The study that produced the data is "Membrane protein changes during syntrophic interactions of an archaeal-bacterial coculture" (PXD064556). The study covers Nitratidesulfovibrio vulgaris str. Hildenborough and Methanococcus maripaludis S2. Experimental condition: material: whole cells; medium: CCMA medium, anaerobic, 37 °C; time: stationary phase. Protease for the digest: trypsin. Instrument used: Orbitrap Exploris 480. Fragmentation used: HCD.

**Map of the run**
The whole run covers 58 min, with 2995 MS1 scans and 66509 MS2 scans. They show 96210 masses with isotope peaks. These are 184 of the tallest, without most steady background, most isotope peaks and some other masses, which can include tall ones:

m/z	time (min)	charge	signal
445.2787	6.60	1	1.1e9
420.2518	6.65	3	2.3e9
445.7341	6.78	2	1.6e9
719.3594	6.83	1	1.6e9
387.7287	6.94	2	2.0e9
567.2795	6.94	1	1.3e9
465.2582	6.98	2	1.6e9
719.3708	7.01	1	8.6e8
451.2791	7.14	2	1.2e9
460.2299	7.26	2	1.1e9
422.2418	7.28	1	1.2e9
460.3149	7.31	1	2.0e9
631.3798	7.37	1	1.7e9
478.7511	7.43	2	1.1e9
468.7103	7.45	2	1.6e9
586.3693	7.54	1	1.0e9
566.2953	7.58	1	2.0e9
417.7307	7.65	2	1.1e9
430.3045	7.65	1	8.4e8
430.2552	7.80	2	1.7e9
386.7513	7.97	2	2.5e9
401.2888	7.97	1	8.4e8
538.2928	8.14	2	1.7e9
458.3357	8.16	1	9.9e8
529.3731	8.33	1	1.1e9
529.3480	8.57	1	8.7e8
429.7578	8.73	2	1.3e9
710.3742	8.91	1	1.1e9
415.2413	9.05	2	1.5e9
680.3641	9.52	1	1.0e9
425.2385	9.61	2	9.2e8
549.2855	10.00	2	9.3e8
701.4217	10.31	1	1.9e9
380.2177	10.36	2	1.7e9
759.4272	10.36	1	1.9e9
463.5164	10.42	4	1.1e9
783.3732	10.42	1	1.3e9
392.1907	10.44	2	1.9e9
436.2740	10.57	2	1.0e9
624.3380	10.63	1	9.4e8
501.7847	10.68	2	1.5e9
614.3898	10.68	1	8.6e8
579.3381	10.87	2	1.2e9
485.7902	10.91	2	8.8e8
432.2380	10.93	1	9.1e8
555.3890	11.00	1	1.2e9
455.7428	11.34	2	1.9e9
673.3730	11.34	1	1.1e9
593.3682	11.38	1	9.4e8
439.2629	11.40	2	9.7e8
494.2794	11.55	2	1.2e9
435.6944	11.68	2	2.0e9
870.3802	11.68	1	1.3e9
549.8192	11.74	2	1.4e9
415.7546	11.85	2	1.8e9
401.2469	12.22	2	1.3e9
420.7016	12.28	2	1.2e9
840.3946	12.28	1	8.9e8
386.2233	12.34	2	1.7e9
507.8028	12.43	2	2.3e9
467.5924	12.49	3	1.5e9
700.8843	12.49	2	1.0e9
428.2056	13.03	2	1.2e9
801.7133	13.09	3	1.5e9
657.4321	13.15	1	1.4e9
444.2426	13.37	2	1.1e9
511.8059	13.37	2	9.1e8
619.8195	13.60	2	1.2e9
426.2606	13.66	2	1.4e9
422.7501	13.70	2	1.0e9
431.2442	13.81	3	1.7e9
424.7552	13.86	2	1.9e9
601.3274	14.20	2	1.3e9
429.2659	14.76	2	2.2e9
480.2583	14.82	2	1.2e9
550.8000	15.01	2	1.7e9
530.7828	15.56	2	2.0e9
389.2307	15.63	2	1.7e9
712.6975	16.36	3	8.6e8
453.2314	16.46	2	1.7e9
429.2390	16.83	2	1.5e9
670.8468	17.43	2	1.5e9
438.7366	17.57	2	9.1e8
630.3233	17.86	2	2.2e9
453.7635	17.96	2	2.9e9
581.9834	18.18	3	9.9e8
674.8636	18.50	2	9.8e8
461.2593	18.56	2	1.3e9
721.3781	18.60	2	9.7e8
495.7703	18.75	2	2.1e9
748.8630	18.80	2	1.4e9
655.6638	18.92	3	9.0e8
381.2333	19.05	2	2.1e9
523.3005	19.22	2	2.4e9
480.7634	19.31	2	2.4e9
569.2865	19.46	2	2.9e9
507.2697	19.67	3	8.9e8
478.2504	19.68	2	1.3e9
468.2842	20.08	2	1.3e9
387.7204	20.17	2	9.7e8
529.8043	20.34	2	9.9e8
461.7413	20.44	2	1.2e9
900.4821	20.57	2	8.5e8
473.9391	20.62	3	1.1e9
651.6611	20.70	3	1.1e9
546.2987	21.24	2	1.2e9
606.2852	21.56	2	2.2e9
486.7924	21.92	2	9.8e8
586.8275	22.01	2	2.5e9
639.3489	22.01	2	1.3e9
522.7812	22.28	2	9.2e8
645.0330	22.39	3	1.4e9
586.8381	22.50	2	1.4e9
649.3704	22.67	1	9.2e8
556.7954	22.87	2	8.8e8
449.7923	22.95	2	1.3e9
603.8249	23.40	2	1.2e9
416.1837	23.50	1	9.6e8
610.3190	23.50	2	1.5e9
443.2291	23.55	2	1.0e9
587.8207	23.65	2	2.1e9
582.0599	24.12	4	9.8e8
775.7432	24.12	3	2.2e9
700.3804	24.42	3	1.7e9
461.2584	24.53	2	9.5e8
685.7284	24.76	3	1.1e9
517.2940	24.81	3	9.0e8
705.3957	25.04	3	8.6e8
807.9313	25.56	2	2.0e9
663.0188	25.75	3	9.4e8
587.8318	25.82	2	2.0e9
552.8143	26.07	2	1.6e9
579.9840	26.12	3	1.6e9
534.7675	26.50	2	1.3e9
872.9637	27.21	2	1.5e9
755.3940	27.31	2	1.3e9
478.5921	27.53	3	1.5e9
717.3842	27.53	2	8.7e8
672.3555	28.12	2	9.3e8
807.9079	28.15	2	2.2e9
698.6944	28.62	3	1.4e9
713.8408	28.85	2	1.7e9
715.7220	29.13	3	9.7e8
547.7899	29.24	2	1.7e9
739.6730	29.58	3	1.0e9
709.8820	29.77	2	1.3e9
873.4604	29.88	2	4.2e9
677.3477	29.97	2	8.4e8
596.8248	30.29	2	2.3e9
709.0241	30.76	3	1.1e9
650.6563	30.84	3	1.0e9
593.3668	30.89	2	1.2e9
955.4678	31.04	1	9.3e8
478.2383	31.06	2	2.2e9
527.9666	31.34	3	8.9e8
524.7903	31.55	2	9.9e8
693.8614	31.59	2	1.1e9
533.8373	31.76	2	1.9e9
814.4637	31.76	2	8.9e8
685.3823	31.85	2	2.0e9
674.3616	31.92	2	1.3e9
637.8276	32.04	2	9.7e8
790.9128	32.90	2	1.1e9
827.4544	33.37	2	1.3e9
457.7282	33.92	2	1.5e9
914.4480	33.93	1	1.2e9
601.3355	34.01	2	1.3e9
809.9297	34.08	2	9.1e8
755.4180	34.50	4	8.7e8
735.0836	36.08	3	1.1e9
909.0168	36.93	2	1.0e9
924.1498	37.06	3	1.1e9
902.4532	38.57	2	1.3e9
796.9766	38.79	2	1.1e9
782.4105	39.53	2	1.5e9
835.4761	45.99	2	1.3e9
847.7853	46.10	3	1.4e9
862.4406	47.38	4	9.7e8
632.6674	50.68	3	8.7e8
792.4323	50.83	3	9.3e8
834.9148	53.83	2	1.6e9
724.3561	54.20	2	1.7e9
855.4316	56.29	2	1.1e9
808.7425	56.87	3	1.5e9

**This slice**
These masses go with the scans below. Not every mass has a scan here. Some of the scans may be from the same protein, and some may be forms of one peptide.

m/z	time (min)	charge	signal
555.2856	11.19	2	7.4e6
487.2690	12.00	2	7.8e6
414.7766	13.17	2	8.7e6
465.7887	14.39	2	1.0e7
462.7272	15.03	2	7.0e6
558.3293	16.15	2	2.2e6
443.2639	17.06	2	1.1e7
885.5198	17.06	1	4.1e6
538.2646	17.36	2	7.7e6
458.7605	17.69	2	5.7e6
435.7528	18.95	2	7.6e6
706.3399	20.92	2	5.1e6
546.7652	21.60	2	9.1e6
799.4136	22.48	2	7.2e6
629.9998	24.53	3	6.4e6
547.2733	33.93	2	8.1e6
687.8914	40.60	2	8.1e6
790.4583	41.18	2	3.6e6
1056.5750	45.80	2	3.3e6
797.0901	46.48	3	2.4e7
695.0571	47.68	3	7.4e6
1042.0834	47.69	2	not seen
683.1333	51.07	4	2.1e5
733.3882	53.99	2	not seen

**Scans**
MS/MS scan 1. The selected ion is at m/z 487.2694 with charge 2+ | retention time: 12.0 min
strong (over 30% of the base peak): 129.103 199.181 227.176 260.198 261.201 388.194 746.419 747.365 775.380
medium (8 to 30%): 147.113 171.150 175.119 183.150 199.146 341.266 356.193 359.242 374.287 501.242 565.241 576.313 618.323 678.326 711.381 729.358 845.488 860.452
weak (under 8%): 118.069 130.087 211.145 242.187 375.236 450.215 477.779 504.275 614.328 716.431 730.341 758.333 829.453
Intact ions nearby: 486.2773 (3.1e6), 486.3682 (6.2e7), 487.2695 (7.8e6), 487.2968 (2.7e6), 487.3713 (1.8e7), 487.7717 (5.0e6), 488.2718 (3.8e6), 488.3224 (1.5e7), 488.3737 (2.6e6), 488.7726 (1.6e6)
Fragment annotation:
- 175.12: y1
- 199.18: a2
- 227.18: b2
- 375.24: y3
- 504.28: y4
- 618.32: y5
- 729.36: y6-H2O
- 730.34: y6-NH3
- 747.37: y6
- 860.45: y7
Peptide: IIENEVTR - 90%

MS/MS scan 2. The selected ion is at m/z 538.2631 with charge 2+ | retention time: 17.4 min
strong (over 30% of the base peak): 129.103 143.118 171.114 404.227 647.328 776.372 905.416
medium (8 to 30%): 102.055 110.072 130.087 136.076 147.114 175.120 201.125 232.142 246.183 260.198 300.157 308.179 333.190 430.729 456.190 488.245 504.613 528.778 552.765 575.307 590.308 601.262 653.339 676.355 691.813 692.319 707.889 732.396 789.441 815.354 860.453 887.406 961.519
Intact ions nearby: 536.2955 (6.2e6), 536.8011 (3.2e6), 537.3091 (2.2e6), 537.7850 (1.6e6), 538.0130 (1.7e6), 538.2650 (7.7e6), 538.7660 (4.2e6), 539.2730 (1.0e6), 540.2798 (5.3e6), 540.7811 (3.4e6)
Fragment annotation:
- 102.06: imm(E)
- 143.12: a2
- 171.11: b2
- 175.12: y1
- 232.14: y2
- 300.16: b3
- 333.19: y3
- 404.23: y4
- 590.31: y5
- 647.33: y6
- 776.37: y7
- 887.41: y8-H2O
- 905.42: y8
Peptide: AVEEGWATGR - 99%

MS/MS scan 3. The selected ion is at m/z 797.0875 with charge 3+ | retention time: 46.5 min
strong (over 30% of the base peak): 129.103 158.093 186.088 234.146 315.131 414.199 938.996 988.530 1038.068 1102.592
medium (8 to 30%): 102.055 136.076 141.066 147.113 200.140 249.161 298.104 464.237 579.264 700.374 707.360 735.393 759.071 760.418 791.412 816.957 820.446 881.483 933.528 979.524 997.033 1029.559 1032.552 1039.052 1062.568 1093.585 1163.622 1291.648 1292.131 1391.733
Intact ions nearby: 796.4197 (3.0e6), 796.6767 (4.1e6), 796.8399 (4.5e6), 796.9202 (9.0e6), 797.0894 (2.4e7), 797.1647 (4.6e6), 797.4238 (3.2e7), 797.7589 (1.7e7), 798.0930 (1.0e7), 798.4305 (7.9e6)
Fragment annotation:
- 102.06: imm(E)
- 129.10: y1-H2O
- 147.11: y1
- 158.09: a2
- 186.09: b2
- 234.15: y2
- 298.10: b3-NH3
- 315.13: b3
- 414.20: b4
- 464.24: y4
- 579.26: y5
- 707.36: y6
- 735.39: y19+++
- 759.07: y20+++
- 760.42: y13++
- 791.41: prec-NH3+++
- 816.96: y14++
- 820.45: y7
- 881.48: y15++
- 933.53: y8
- 939.00: y16++
- 979.52: y17-H2O++
- 988.53: y17++
- 1029.56: y18-NH3++
- 1038.07: y18++
- 1062.57: y9
- 1093.59: y19-H2O++
- 1102.59: y19++
- 1163.62: y10
- 1391.73: y12
Peptide: NAEVVDEIKDITELLKDTESK - 99%

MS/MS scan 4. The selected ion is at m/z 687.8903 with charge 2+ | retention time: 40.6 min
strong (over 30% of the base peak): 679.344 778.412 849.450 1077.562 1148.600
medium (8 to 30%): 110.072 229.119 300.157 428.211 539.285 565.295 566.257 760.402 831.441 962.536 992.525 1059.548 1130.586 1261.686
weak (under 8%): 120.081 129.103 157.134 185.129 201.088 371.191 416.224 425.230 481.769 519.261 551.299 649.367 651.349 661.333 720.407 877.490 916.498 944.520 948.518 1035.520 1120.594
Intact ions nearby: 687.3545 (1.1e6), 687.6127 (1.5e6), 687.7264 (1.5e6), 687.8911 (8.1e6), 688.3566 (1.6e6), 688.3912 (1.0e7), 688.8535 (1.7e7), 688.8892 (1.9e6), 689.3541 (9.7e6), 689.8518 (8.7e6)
Fragment annotation: -
Peptide: none found

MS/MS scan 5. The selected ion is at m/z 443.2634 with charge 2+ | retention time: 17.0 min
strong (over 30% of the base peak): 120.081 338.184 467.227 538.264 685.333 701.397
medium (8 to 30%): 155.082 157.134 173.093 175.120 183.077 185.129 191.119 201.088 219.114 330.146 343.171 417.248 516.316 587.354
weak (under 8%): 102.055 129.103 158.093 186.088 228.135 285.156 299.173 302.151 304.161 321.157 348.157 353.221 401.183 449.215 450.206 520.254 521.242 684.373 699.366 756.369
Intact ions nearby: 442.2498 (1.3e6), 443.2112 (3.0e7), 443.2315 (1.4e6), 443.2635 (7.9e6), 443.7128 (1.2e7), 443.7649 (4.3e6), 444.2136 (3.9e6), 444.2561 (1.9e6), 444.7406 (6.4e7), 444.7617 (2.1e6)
Fragment annotation:
- 102.06: imm(E)
- 157.13: a2
- 158.09: y1-NH3
- 175.12: y1
- 185.13: b2
- 285.16: internal NAV
- 299.17: b3
- 304.16: y2
- 417.25: y3
- 516.32: y4
- 587.35: y5
- 684.37: y6-NH3
- 701.40: y6
Peptide: ALNAVIER - 99%

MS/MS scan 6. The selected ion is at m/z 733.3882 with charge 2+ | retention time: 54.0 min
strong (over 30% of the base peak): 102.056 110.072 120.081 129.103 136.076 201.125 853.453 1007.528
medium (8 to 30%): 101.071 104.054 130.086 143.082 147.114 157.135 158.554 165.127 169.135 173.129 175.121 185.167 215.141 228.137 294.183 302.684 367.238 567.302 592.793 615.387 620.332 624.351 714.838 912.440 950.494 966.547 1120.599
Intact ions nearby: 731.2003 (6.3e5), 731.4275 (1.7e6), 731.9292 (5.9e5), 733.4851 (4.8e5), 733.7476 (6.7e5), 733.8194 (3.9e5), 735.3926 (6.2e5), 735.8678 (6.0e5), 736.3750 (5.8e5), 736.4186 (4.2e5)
Fragment annotation: -
Peptide: unidentified

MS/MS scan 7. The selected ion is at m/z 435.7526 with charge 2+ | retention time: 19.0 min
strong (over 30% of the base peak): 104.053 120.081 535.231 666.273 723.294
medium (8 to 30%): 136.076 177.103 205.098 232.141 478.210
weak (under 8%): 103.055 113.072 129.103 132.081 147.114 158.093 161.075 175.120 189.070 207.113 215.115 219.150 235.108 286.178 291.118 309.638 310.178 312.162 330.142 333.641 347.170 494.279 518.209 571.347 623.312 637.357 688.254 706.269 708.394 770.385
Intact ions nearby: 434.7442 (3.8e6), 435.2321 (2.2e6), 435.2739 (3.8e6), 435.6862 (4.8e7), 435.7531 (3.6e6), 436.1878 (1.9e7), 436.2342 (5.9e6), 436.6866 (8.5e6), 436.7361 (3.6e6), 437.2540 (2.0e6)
Fragment annotation:
- 129.10: y1-H2O
- 147.11: y1
- 286.18: y5++
- 571.35: y5
Peptide: EAVPDVIK - 90%
Likely interfering peptide: FGMGMDGR (2+), giving y1 175.12, b2 205.10, y2 232.14, y3 347.17, y4 478.21, y5 535.23, y6 666.27, y7 723.29

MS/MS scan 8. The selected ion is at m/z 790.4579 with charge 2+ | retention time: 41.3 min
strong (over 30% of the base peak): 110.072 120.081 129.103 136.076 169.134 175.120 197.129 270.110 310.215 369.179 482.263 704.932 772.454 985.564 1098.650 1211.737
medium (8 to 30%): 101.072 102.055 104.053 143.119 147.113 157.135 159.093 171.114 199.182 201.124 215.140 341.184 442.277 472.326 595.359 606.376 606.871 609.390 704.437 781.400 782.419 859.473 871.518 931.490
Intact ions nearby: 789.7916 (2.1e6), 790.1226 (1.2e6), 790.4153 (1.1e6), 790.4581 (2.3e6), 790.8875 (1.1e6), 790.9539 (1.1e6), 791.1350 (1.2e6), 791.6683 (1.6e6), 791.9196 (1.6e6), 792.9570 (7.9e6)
Fragment annotation:
- 110.07: imm(H)
- 136.08: imm(Y)
- 169.13: internal PV-CO
- 175.12: y1
- 197.13: internal PV
- 270.11: b3
- 310.22: internal PVL
- 341.18: a4
- 369.18: b4
- 472.33: y4
- 482.26: b5
- 606.38: y10++
- 609.39: y5
- 704.44: y12++
- 704.93: y12++ isotope
- 772.45: y6
- 871.52: y7
- 985.56: y8
- 1098.65: y9
- 1211.74: y10
Peptide: GDPVLINVYHALLR - 99%

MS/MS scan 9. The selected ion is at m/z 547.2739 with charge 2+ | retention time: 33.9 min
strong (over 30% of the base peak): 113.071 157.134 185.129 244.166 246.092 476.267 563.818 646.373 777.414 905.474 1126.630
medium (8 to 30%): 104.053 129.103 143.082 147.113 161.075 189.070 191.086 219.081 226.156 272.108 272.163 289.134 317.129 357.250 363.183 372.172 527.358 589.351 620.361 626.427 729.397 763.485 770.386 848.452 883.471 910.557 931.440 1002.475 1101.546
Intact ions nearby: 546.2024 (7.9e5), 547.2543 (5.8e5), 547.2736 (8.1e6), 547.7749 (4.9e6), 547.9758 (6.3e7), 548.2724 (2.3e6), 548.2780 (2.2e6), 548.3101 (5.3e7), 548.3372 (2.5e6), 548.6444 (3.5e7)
Fragment annotation:
- 104.05: imm(M)
- 161.08: a2
- 189.07: b2
- 246.09: b3
- 289.13: a4
- 317.13: b4
- 363.18: y3
- 476.27: y4
- 589.35: y5
- 646.37: y6
- 777.41: y7
- 848.45: y8
- 905.47: y9
Peptide: GMGAMGLLMGR - 99%
Likely interfering peptide: LASMISEFHVAVLPK (3+), giving y1 147.11, b2 185.13, y2 244.17, b3 272.16, y3 357.25, y5 527.36, y6 626.43, y7 763.49, y8 910.56, y10 1126.63

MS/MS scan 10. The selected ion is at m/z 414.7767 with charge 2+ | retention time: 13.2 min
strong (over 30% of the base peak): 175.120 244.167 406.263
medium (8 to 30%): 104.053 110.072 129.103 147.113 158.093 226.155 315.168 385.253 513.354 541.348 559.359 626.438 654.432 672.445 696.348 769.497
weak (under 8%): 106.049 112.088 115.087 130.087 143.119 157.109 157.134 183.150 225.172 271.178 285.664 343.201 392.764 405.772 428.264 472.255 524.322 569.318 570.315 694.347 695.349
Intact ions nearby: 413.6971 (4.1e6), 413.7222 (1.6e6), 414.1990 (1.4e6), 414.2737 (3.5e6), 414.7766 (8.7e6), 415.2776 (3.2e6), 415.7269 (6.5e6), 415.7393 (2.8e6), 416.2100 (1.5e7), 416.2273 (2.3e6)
Fragment annotation:
- 112.09: imm(R-NH3)
- 157.11: y1-H2O
- 158.09: y1-NH3
- 175.12: y1
- 271.18: b5++
- 405.77: prec-H2O++
- 406.26: prec-NH3++
- 428.26: b4
- 513.35: a5
- 524.32: b5-NH3
- 541.35: b5
- 559.36: y5
- 626.44: a6
- 654.43: b6
- 672.45: y6
Peptide: RIGTILR - 85%; RLGTLLR - 15%
I/L variants: identical fragment masses.

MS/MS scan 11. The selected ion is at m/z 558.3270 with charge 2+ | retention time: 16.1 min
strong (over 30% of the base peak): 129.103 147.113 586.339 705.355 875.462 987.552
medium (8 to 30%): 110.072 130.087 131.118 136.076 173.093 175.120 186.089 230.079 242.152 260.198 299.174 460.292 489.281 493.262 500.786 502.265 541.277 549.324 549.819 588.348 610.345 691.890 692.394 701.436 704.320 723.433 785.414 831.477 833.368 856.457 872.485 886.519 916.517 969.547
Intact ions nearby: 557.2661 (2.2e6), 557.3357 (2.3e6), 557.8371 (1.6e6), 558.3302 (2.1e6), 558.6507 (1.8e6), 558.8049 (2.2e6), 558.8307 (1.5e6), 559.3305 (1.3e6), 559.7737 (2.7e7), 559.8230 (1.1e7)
Fragment annotation:
- 129.10: y1-H2O
- 130.09: y1-NH3
- 147.11: y1
- 260.20: y2
- 549.32: prec-H2O++
- 549.82: prec-NH3++
- 785.41: b9
- 856.46: b10
- 916.52: y10
- 969.55: b11
- 987.55: y11
Peptide: KAGTGDALAALK - 90%

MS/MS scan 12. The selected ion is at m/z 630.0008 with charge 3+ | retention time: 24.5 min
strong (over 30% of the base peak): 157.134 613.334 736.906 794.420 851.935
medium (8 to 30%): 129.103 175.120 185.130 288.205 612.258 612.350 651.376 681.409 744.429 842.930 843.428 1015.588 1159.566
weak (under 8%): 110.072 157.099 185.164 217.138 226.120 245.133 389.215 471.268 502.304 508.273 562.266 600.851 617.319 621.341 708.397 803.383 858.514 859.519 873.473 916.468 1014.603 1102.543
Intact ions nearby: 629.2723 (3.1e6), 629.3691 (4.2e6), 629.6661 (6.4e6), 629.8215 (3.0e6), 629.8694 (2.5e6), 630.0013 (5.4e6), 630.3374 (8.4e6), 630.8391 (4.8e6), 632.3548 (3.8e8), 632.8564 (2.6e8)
Fragment annotation:
- 157.13: a2
- 175.12: y1
- 185.13: b2
- 226.12: internal PGA
- 471.27: y5
- 600.85: y11++
- 651.38: y12++
- 681.41: y7
- 708.40: y13++
- 736.91: y14++
- 794.42: y15++
- 842.93: y16-H2O++
- 843.43: y16-NH3++
- 851.94: y16++
Peptide: ALDDGNTSYLRPLPGAAR picked at isotope +1 - 99%

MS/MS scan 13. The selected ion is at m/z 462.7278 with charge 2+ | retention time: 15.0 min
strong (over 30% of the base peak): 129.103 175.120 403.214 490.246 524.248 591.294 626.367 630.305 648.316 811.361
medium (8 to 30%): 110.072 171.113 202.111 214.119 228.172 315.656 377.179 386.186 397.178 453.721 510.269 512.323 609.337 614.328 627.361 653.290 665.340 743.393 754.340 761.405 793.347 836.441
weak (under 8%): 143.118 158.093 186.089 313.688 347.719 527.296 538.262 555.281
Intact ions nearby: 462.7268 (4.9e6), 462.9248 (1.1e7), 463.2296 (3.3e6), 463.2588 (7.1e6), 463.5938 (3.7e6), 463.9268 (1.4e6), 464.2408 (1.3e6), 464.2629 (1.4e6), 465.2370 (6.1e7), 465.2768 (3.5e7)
Fragment annotation:
- 143.12: a2
- 158.09: y1-NH3
- 171.11: b2
- 175.12: y1
- 377.18: y3
- 397.18: y7-H2O++
- 453.72: prec-H2O++
- 524.25: y4
- 653.29: y5
- 754.34: y6
- 793.35: y7-H2O
- 811.36: y7
Peptide: LGTEFSDR - 99%
Likely interfering peptide: VKVNANIGTSPMR (3+), giving b2 228.17, y3 403.21, y4 490.25, b5 512.32, y5 591.29, b6 626.37, y6 648.32, y7 761.41

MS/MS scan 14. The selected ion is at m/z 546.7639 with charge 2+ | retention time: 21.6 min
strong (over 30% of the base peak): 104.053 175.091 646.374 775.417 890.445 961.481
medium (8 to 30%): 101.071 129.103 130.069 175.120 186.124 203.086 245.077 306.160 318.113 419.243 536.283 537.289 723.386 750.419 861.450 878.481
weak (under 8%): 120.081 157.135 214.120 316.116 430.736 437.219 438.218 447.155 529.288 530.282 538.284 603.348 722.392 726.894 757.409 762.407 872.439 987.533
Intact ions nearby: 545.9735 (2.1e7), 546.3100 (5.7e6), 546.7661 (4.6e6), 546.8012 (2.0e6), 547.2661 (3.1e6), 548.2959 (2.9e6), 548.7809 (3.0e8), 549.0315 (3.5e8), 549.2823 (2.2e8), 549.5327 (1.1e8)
Fragment annotation:
- 101.07: imm(Q)
- 104.05: imm(M)
- 175.09: a2
- 175.12: y1
- 203.09: b2
- 245.08: internal DE
- 306.16: y2
- 316.12: internal ADE
- 318.11: b3
- 419.24: y3
- 447.16: b4
- 530.28: y4-NH3
- 646.37: y5
- 757.41: y6-H2O
- 775.42: y6
- 872.44: y7-H2O
- 890.45: y7
- 961.48: y8
Peptide: MADEVQIMR - 99%

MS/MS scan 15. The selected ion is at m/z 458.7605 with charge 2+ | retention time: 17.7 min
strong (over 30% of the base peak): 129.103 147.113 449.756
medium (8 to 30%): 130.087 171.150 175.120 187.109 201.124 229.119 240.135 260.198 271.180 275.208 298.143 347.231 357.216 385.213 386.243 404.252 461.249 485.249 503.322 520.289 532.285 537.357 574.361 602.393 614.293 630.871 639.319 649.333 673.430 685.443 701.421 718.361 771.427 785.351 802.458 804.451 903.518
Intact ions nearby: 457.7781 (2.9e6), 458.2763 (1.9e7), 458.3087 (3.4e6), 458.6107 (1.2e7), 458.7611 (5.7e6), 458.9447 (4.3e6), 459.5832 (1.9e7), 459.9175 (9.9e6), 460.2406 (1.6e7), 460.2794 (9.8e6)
Fragment annotation:
- 129.10: y1-H2O
- 130.09: y1-NH3
- 147.11: y1
- 260.20: y2
- 347.23: y3
- 449.76: prec-H2O++
- 574.36: y5
- 639.32: b6-H2O
- 673.43: y6
- 771.43: y7-NH3
Peptide: QDVNISIK - 99%
Likely interfering peptide: IKDIVSDVVEKK (3+), giving y2 275.21, b3 357.22, y3 404.25, y4 503.32, y5 602.39, y7 804.45, y8 903.52

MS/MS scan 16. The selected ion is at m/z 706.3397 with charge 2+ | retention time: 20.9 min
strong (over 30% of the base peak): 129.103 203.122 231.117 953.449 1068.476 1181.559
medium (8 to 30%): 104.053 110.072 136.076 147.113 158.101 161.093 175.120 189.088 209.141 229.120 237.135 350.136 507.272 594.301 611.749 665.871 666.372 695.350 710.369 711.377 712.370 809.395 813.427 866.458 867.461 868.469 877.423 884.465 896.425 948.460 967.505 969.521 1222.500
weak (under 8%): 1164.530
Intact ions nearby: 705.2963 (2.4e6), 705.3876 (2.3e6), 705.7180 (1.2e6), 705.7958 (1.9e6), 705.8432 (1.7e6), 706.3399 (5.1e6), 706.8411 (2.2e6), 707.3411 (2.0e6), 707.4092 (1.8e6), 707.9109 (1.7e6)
Fragment annotation:
- 104.05: imm(M)
- 161.09: internal TS-CO
- 175.12: y1
- 189.09: internal TS
- 203.12: a2
- 229.12: internal ID
- 231.12: b2
- 507.27: y4
- 594.30: y5
- 695.35: y6
- 809.40: y7
- 896.43: y8
- 953.45: y9
- 1068.48: y10
- 1164.53: y11-NH3
- 1181.56: y11
Peptide: MVIDGSNTSGFQR - 99%

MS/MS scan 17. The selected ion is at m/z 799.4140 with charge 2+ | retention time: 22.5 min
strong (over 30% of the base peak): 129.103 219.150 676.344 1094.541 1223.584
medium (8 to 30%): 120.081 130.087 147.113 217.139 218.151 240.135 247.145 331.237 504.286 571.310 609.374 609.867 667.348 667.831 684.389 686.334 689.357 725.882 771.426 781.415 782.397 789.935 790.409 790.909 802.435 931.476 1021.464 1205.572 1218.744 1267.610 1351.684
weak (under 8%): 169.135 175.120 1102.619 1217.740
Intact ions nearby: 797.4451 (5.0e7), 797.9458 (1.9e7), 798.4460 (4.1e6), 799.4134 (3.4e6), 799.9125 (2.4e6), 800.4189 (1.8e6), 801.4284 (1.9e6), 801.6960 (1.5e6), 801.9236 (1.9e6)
Fragment annotation:
- 120.08: imm(F)
- 129.10: y1-H2O
- 130.09: y1-NH3
- 147.11: y1
- 218.15: y2
- 219.15: a2
- 247.15: b2
- 331.24: y3
- 504.29: b4
- 667.35: b5
- 667.83: y11-NH3++
- 676.34: y11++
- 689.36: y6
- 725.88: y12++
- 790.41: prec-H2O++
- 790.91: prec-H2O++ isotope
- 802.44: y7
- 931.48: y8
- 1094.54: y9
- 1205.57: y10-H2O
- 1223.58: y10
- 1351.68: y11
Peptide: FVKEYELNEDLAK - 99%

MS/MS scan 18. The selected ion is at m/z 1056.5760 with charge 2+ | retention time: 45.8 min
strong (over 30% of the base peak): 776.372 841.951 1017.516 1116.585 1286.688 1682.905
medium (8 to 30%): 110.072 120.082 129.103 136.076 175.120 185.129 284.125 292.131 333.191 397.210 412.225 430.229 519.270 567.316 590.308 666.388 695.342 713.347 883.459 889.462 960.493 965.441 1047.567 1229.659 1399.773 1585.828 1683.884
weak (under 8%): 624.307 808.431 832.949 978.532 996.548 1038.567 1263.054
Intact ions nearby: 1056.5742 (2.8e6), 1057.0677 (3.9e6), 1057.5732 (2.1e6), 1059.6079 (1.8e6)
Fragment annotation:
- 175.12: y1
- 185.13: b2
- 284.13: internal PGE
- 333.19: y3
- 397.21: internal PGEL
- 412.23: b5-H2O
- 430.23: b5
- 519.27: y4
- 567.32: internal PGELGL
- 590.31: y5
- 695.34: b8-H2O
- 713.35: b8
- 776.37: y7
- 808.43: b9-H2O
- 832.95: y17-H2O++
- 841.95: y17++
- 883.46: b10
- 889.46: y8
- 960.49: y9
- 978.53: b11-H2O
- 996.55: b11
- 1017.52: y10
- 1047.57: prec-H2O++
- 1116.59: y11
- 1229.66: y12
- 1286.69: y13
- 1399.77: y14
- 1585.83: y16
- 1682.91: y17
Peptide: LATGSPGELGLVGALGEAWSAR - 90%

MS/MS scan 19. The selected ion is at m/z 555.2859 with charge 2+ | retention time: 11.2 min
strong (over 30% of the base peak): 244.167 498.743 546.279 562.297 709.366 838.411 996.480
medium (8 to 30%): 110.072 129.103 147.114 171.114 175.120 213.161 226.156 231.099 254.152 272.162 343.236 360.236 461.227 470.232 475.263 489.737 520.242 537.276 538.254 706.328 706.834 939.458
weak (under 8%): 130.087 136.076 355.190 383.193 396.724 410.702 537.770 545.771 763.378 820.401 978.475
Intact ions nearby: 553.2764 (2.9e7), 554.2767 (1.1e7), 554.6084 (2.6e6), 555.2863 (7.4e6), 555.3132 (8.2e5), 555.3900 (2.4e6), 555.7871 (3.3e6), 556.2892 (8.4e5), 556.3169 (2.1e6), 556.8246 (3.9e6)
Relative to scan 13, the neutral mass is about 185.12 Da heavier. Shared peaks include that scan's b2. Shifted by that mass: that scan's y1 to 360.24 (y3 here), y3 to 562.30 (y5 here), y4 to 709.37 (y6 here), y5 to 838.41 (y7 here), y6 to 939.46 (y8 here).
Fragment annotation:
- 129.10: y1-H2O
- 130.09: y1-NH3
- 147.11: y1
- 171.11: b2
- 231.10: internal TE
- 244.17: a3
- 254.15: b3-H2O
- 272.16: b3
- 355.19: y6++
- 360.24: y3
- 383.19: b4-H2O
- 410.70: y7-H2O++
- 461.23: y8-H2O++
- 470.23: y8++
- 475.26: y4
- 489.74: y9-H2O++
- 498.74: y9++
- 546.28: prec-H2O++
- 562.30: y5
- 709.37: y6
- 820.40: y7-H2O
- 838.41: y7
- 939.46: y8
- 978.48: y9-H2O
- 996.48: y9
Peptide: LGTEFSDRGK - 99%

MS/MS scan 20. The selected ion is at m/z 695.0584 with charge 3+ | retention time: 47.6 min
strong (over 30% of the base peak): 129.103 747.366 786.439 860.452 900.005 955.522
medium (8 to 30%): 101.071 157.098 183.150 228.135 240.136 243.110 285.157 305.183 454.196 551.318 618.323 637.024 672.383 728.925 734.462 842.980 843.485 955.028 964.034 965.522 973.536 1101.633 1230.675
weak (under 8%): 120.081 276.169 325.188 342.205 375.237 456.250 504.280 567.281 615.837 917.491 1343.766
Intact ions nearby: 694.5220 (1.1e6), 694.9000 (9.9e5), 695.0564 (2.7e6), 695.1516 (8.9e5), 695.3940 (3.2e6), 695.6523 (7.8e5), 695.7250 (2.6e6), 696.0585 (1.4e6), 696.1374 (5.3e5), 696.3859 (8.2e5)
Compared with scan 1, the neutral mass is about 1109.63 Da heavier. Recurring here: that scan's y3, y4, y5, y6 and y7.
Fragment annotation:
- 101.07: imm(Q)
- 129.10: a2
- 157.10: b2
- 228.14: internal VQ
- 243.11: internal QN
- 276.17: y2
- 285.16: b3
- 342.21: internal LDL
- 375.24: y3
- 456.25: internal NLDL
- 504.28: y4
- 551.32: y9++
- 615.84: y10++
- 618.32: y5
- 672.38: y11++
- 728.93: y12++
- 747.37: y6
- 786.44: y13++
- 842.98: y14++
- 843.49: y14++ isotope
- 860.45: y7
- 900.01: y15++
- 955.03: b17++
- 955.52: y8-H2O
- 964.03: y16++
- 973.54: y8
- 1101.63: y9
- 1230.68: y10
- 1343.77: y11
Peptide: GVQNLDLIEKIIENEVTR - 99%

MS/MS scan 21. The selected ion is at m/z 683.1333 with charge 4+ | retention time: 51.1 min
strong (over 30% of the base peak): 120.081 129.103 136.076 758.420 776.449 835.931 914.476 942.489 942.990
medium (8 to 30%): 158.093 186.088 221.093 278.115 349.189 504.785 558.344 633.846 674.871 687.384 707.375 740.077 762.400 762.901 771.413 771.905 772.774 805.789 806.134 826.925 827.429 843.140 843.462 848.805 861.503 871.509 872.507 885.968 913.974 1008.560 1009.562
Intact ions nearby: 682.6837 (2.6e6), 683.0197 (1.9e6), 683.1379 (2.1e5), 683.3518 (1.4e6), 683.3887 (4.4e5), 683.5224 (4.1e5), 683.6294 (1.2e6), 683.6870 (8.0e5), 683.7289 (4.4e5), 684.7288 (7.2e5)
Fragment annotation:
- 129.10: y1-H2O
- 158.09: a2
- 186.09: b2
- 772.77: y20+++
- 805.79: y21+++
- 848.81: y22+++
Peptide: NAEVVDEIKDITELLKDTESKVLK - 60%

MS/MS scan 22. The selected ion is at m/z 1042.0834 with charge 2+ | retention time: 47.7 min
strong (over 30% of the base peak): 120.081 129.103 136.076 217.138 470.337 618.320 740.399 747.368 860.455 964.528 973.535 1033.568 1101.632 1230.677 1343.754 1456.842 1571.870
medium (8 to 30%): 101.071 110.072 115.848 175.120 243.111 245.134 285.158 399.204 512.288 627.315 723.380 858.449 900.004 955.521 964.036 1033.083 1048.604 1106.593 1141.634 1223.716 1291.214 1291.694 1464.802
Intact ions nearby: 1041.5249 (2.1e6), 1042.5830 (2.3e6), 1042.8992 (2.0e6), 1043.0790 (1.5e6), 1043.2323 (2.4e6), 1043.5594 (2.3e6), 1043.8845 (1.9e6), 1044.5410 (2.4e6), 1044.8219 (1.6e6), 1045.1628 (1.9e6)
The same neutral mass as scan 20, at another charge and at about the same time. The peaks in common include scan 20's y6, y7, y8, y9, y10, y11, y15++ and y16++.
Fragment annotation:
- 101.07: imm(Q)
- 129.10: a2
- 175.12: y1
- 243.11: internal QN
- 285.16: b3
- 399.20: b4
- 512.29: b5
- 618.32: y5
- 627.32: b6
- 723.38: b7-NH3
- 740.40: b7
- 747.37: y6
- 860.46: y7
- 900.00: y15++
- 955.52: y8-H2O
- 964.04: y16++
- 964.53: b9-H2O
- 973.54: y8
- 1033.08: prec-H2O++
- 1033.57: prec-NH3++
- 1101.63: y9
- 1223.72: b11
- 1230.68: y10
- 1343.75: y11
- 1456.84: y12
- 1571.87: y13
Peptide: GVQNLDLIEKIIENEVTR - 99%

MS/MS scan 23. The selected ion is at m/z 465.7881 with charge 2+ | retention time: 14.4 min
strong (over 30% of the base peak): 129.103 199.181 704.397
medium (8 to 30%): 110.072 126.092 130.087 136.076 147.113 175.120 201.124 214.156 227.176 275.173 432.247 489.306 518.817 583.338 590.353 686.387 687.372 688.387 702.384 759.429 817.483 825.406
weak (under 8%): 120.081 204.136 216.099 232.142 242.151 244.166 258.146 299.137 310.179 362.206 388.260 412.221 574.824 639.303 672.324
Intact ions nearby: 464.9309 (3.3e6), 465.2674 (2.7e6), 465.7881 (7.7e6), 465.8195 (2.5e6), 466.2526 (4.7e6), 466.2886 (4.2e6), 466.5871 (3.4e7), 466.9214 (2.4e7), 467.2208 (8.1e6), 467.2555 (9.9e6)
Fragment annotation:
- 129.10: y1-H2O
- 130.09: y1-NH3
- 147.11: y1
- 199.18: a2
- 214.16: internal LQ-CO
- 216.10: internal NT
- 227.18: b2
- 242.15: internal LQ
- 258.15: y2-NH3
- 275.17: y2
- 388.26: y3
- 489.31: y4
- 590.35: y5
- 686.39: y6-H2O
- 687.37: y6-NH3
- 704.40: y6
- 817.48: y7
Peptide: LINTTLQK - 50%; IINTTLQK - 50%
I/L variants: identical fragment masses.

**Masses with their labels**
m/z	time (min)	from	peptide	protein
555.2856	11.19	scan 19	LGTEFSDRGK	gatE
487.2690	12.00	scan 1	IIENEVTR	gatE
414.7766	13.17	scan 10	RIGTILR	gatE
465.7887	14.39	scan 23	LINTTLQK (I or L uncertain)	gatE
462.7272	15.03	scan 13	LGTEFSDR	gatE
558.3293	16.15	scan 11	KAGTGDALAALK	ABC transporter, periplasmic substrate-binding protein, putative (Q72DF1)
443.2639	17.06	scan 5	ALNAVIER	gatE
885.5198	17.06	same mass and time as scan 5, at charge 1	ALNAVIER	gatE
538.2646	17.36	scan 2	AVEEGWATGR	ABC transporter, periplasmic substrate-binding protein, putative (Q72DF1)
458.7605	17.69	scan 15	QDVNISIK	gatE
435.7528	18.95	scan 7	EAVPDVIK	gatE
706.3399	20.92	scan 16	MVIDGSNTSGFQR	gatE
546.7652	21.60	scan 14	MADEVQIMR	gatE
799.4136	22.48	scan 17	FVKEYELNEDLAK	gatE
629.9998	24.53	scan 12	ALDDGNTSYLRPLPGAAR picked at isotope +1	gatE
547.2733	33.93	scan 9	GMGAMGLLMGR	gatE
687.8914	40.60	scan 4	unknown	-
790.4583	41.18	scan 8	GDPVLINVYHALLR	ABC transporter, periplasmic substrate-binding protein, putative (Q72DF1)
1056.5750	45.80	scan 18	LATGSPGELGLVGALGEAWSAR	ABC transporter, periplasmic substrate-binding protein, putative (Q72DF1)
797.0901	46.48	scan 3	NAEVVDEIKDITELLKDTESK	gatE
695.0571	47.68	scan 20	GVQNLDLIEKIIENEVTR	gatE
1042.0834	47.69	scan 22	GVQNLDLIEKIIENEVTR	gatE
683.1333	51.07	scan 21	NAEVVDEIKDITELLKDTESKVLK (uncertain)	gatE, if the peptide is right
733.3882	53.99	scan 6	unknown	-

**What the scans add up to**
- Scans 1, 3, 5, 7, 9, 10, 12, 13, 14, 15, 16, 17, 19, 20, 22 and 23: 15 peptides of Glutamyl-tRNA(Gln) amidotransferase subunit E (gatE, Q6LXT2, Methanococcus maripaludis). These scans cover residues 112-120, 122-134, 205-211, 225-232, 241-258, 273-293, 327-336, 388-395, 410-427, 462-474, 541-548, 594-604 and 617-624 of its 631 residues. Scan 21 may belong here too.
- Scans 2, 8, 11 and 18: 4 peptides of ABC transporter, periplasmic substrate-binding protein, putative (DVU_0978, Q72DF1, Nitratidesulfovibrio vulgaris). These scans cover residues 39-60, 69-80, 98-107 and 220-233 of its 284 residues.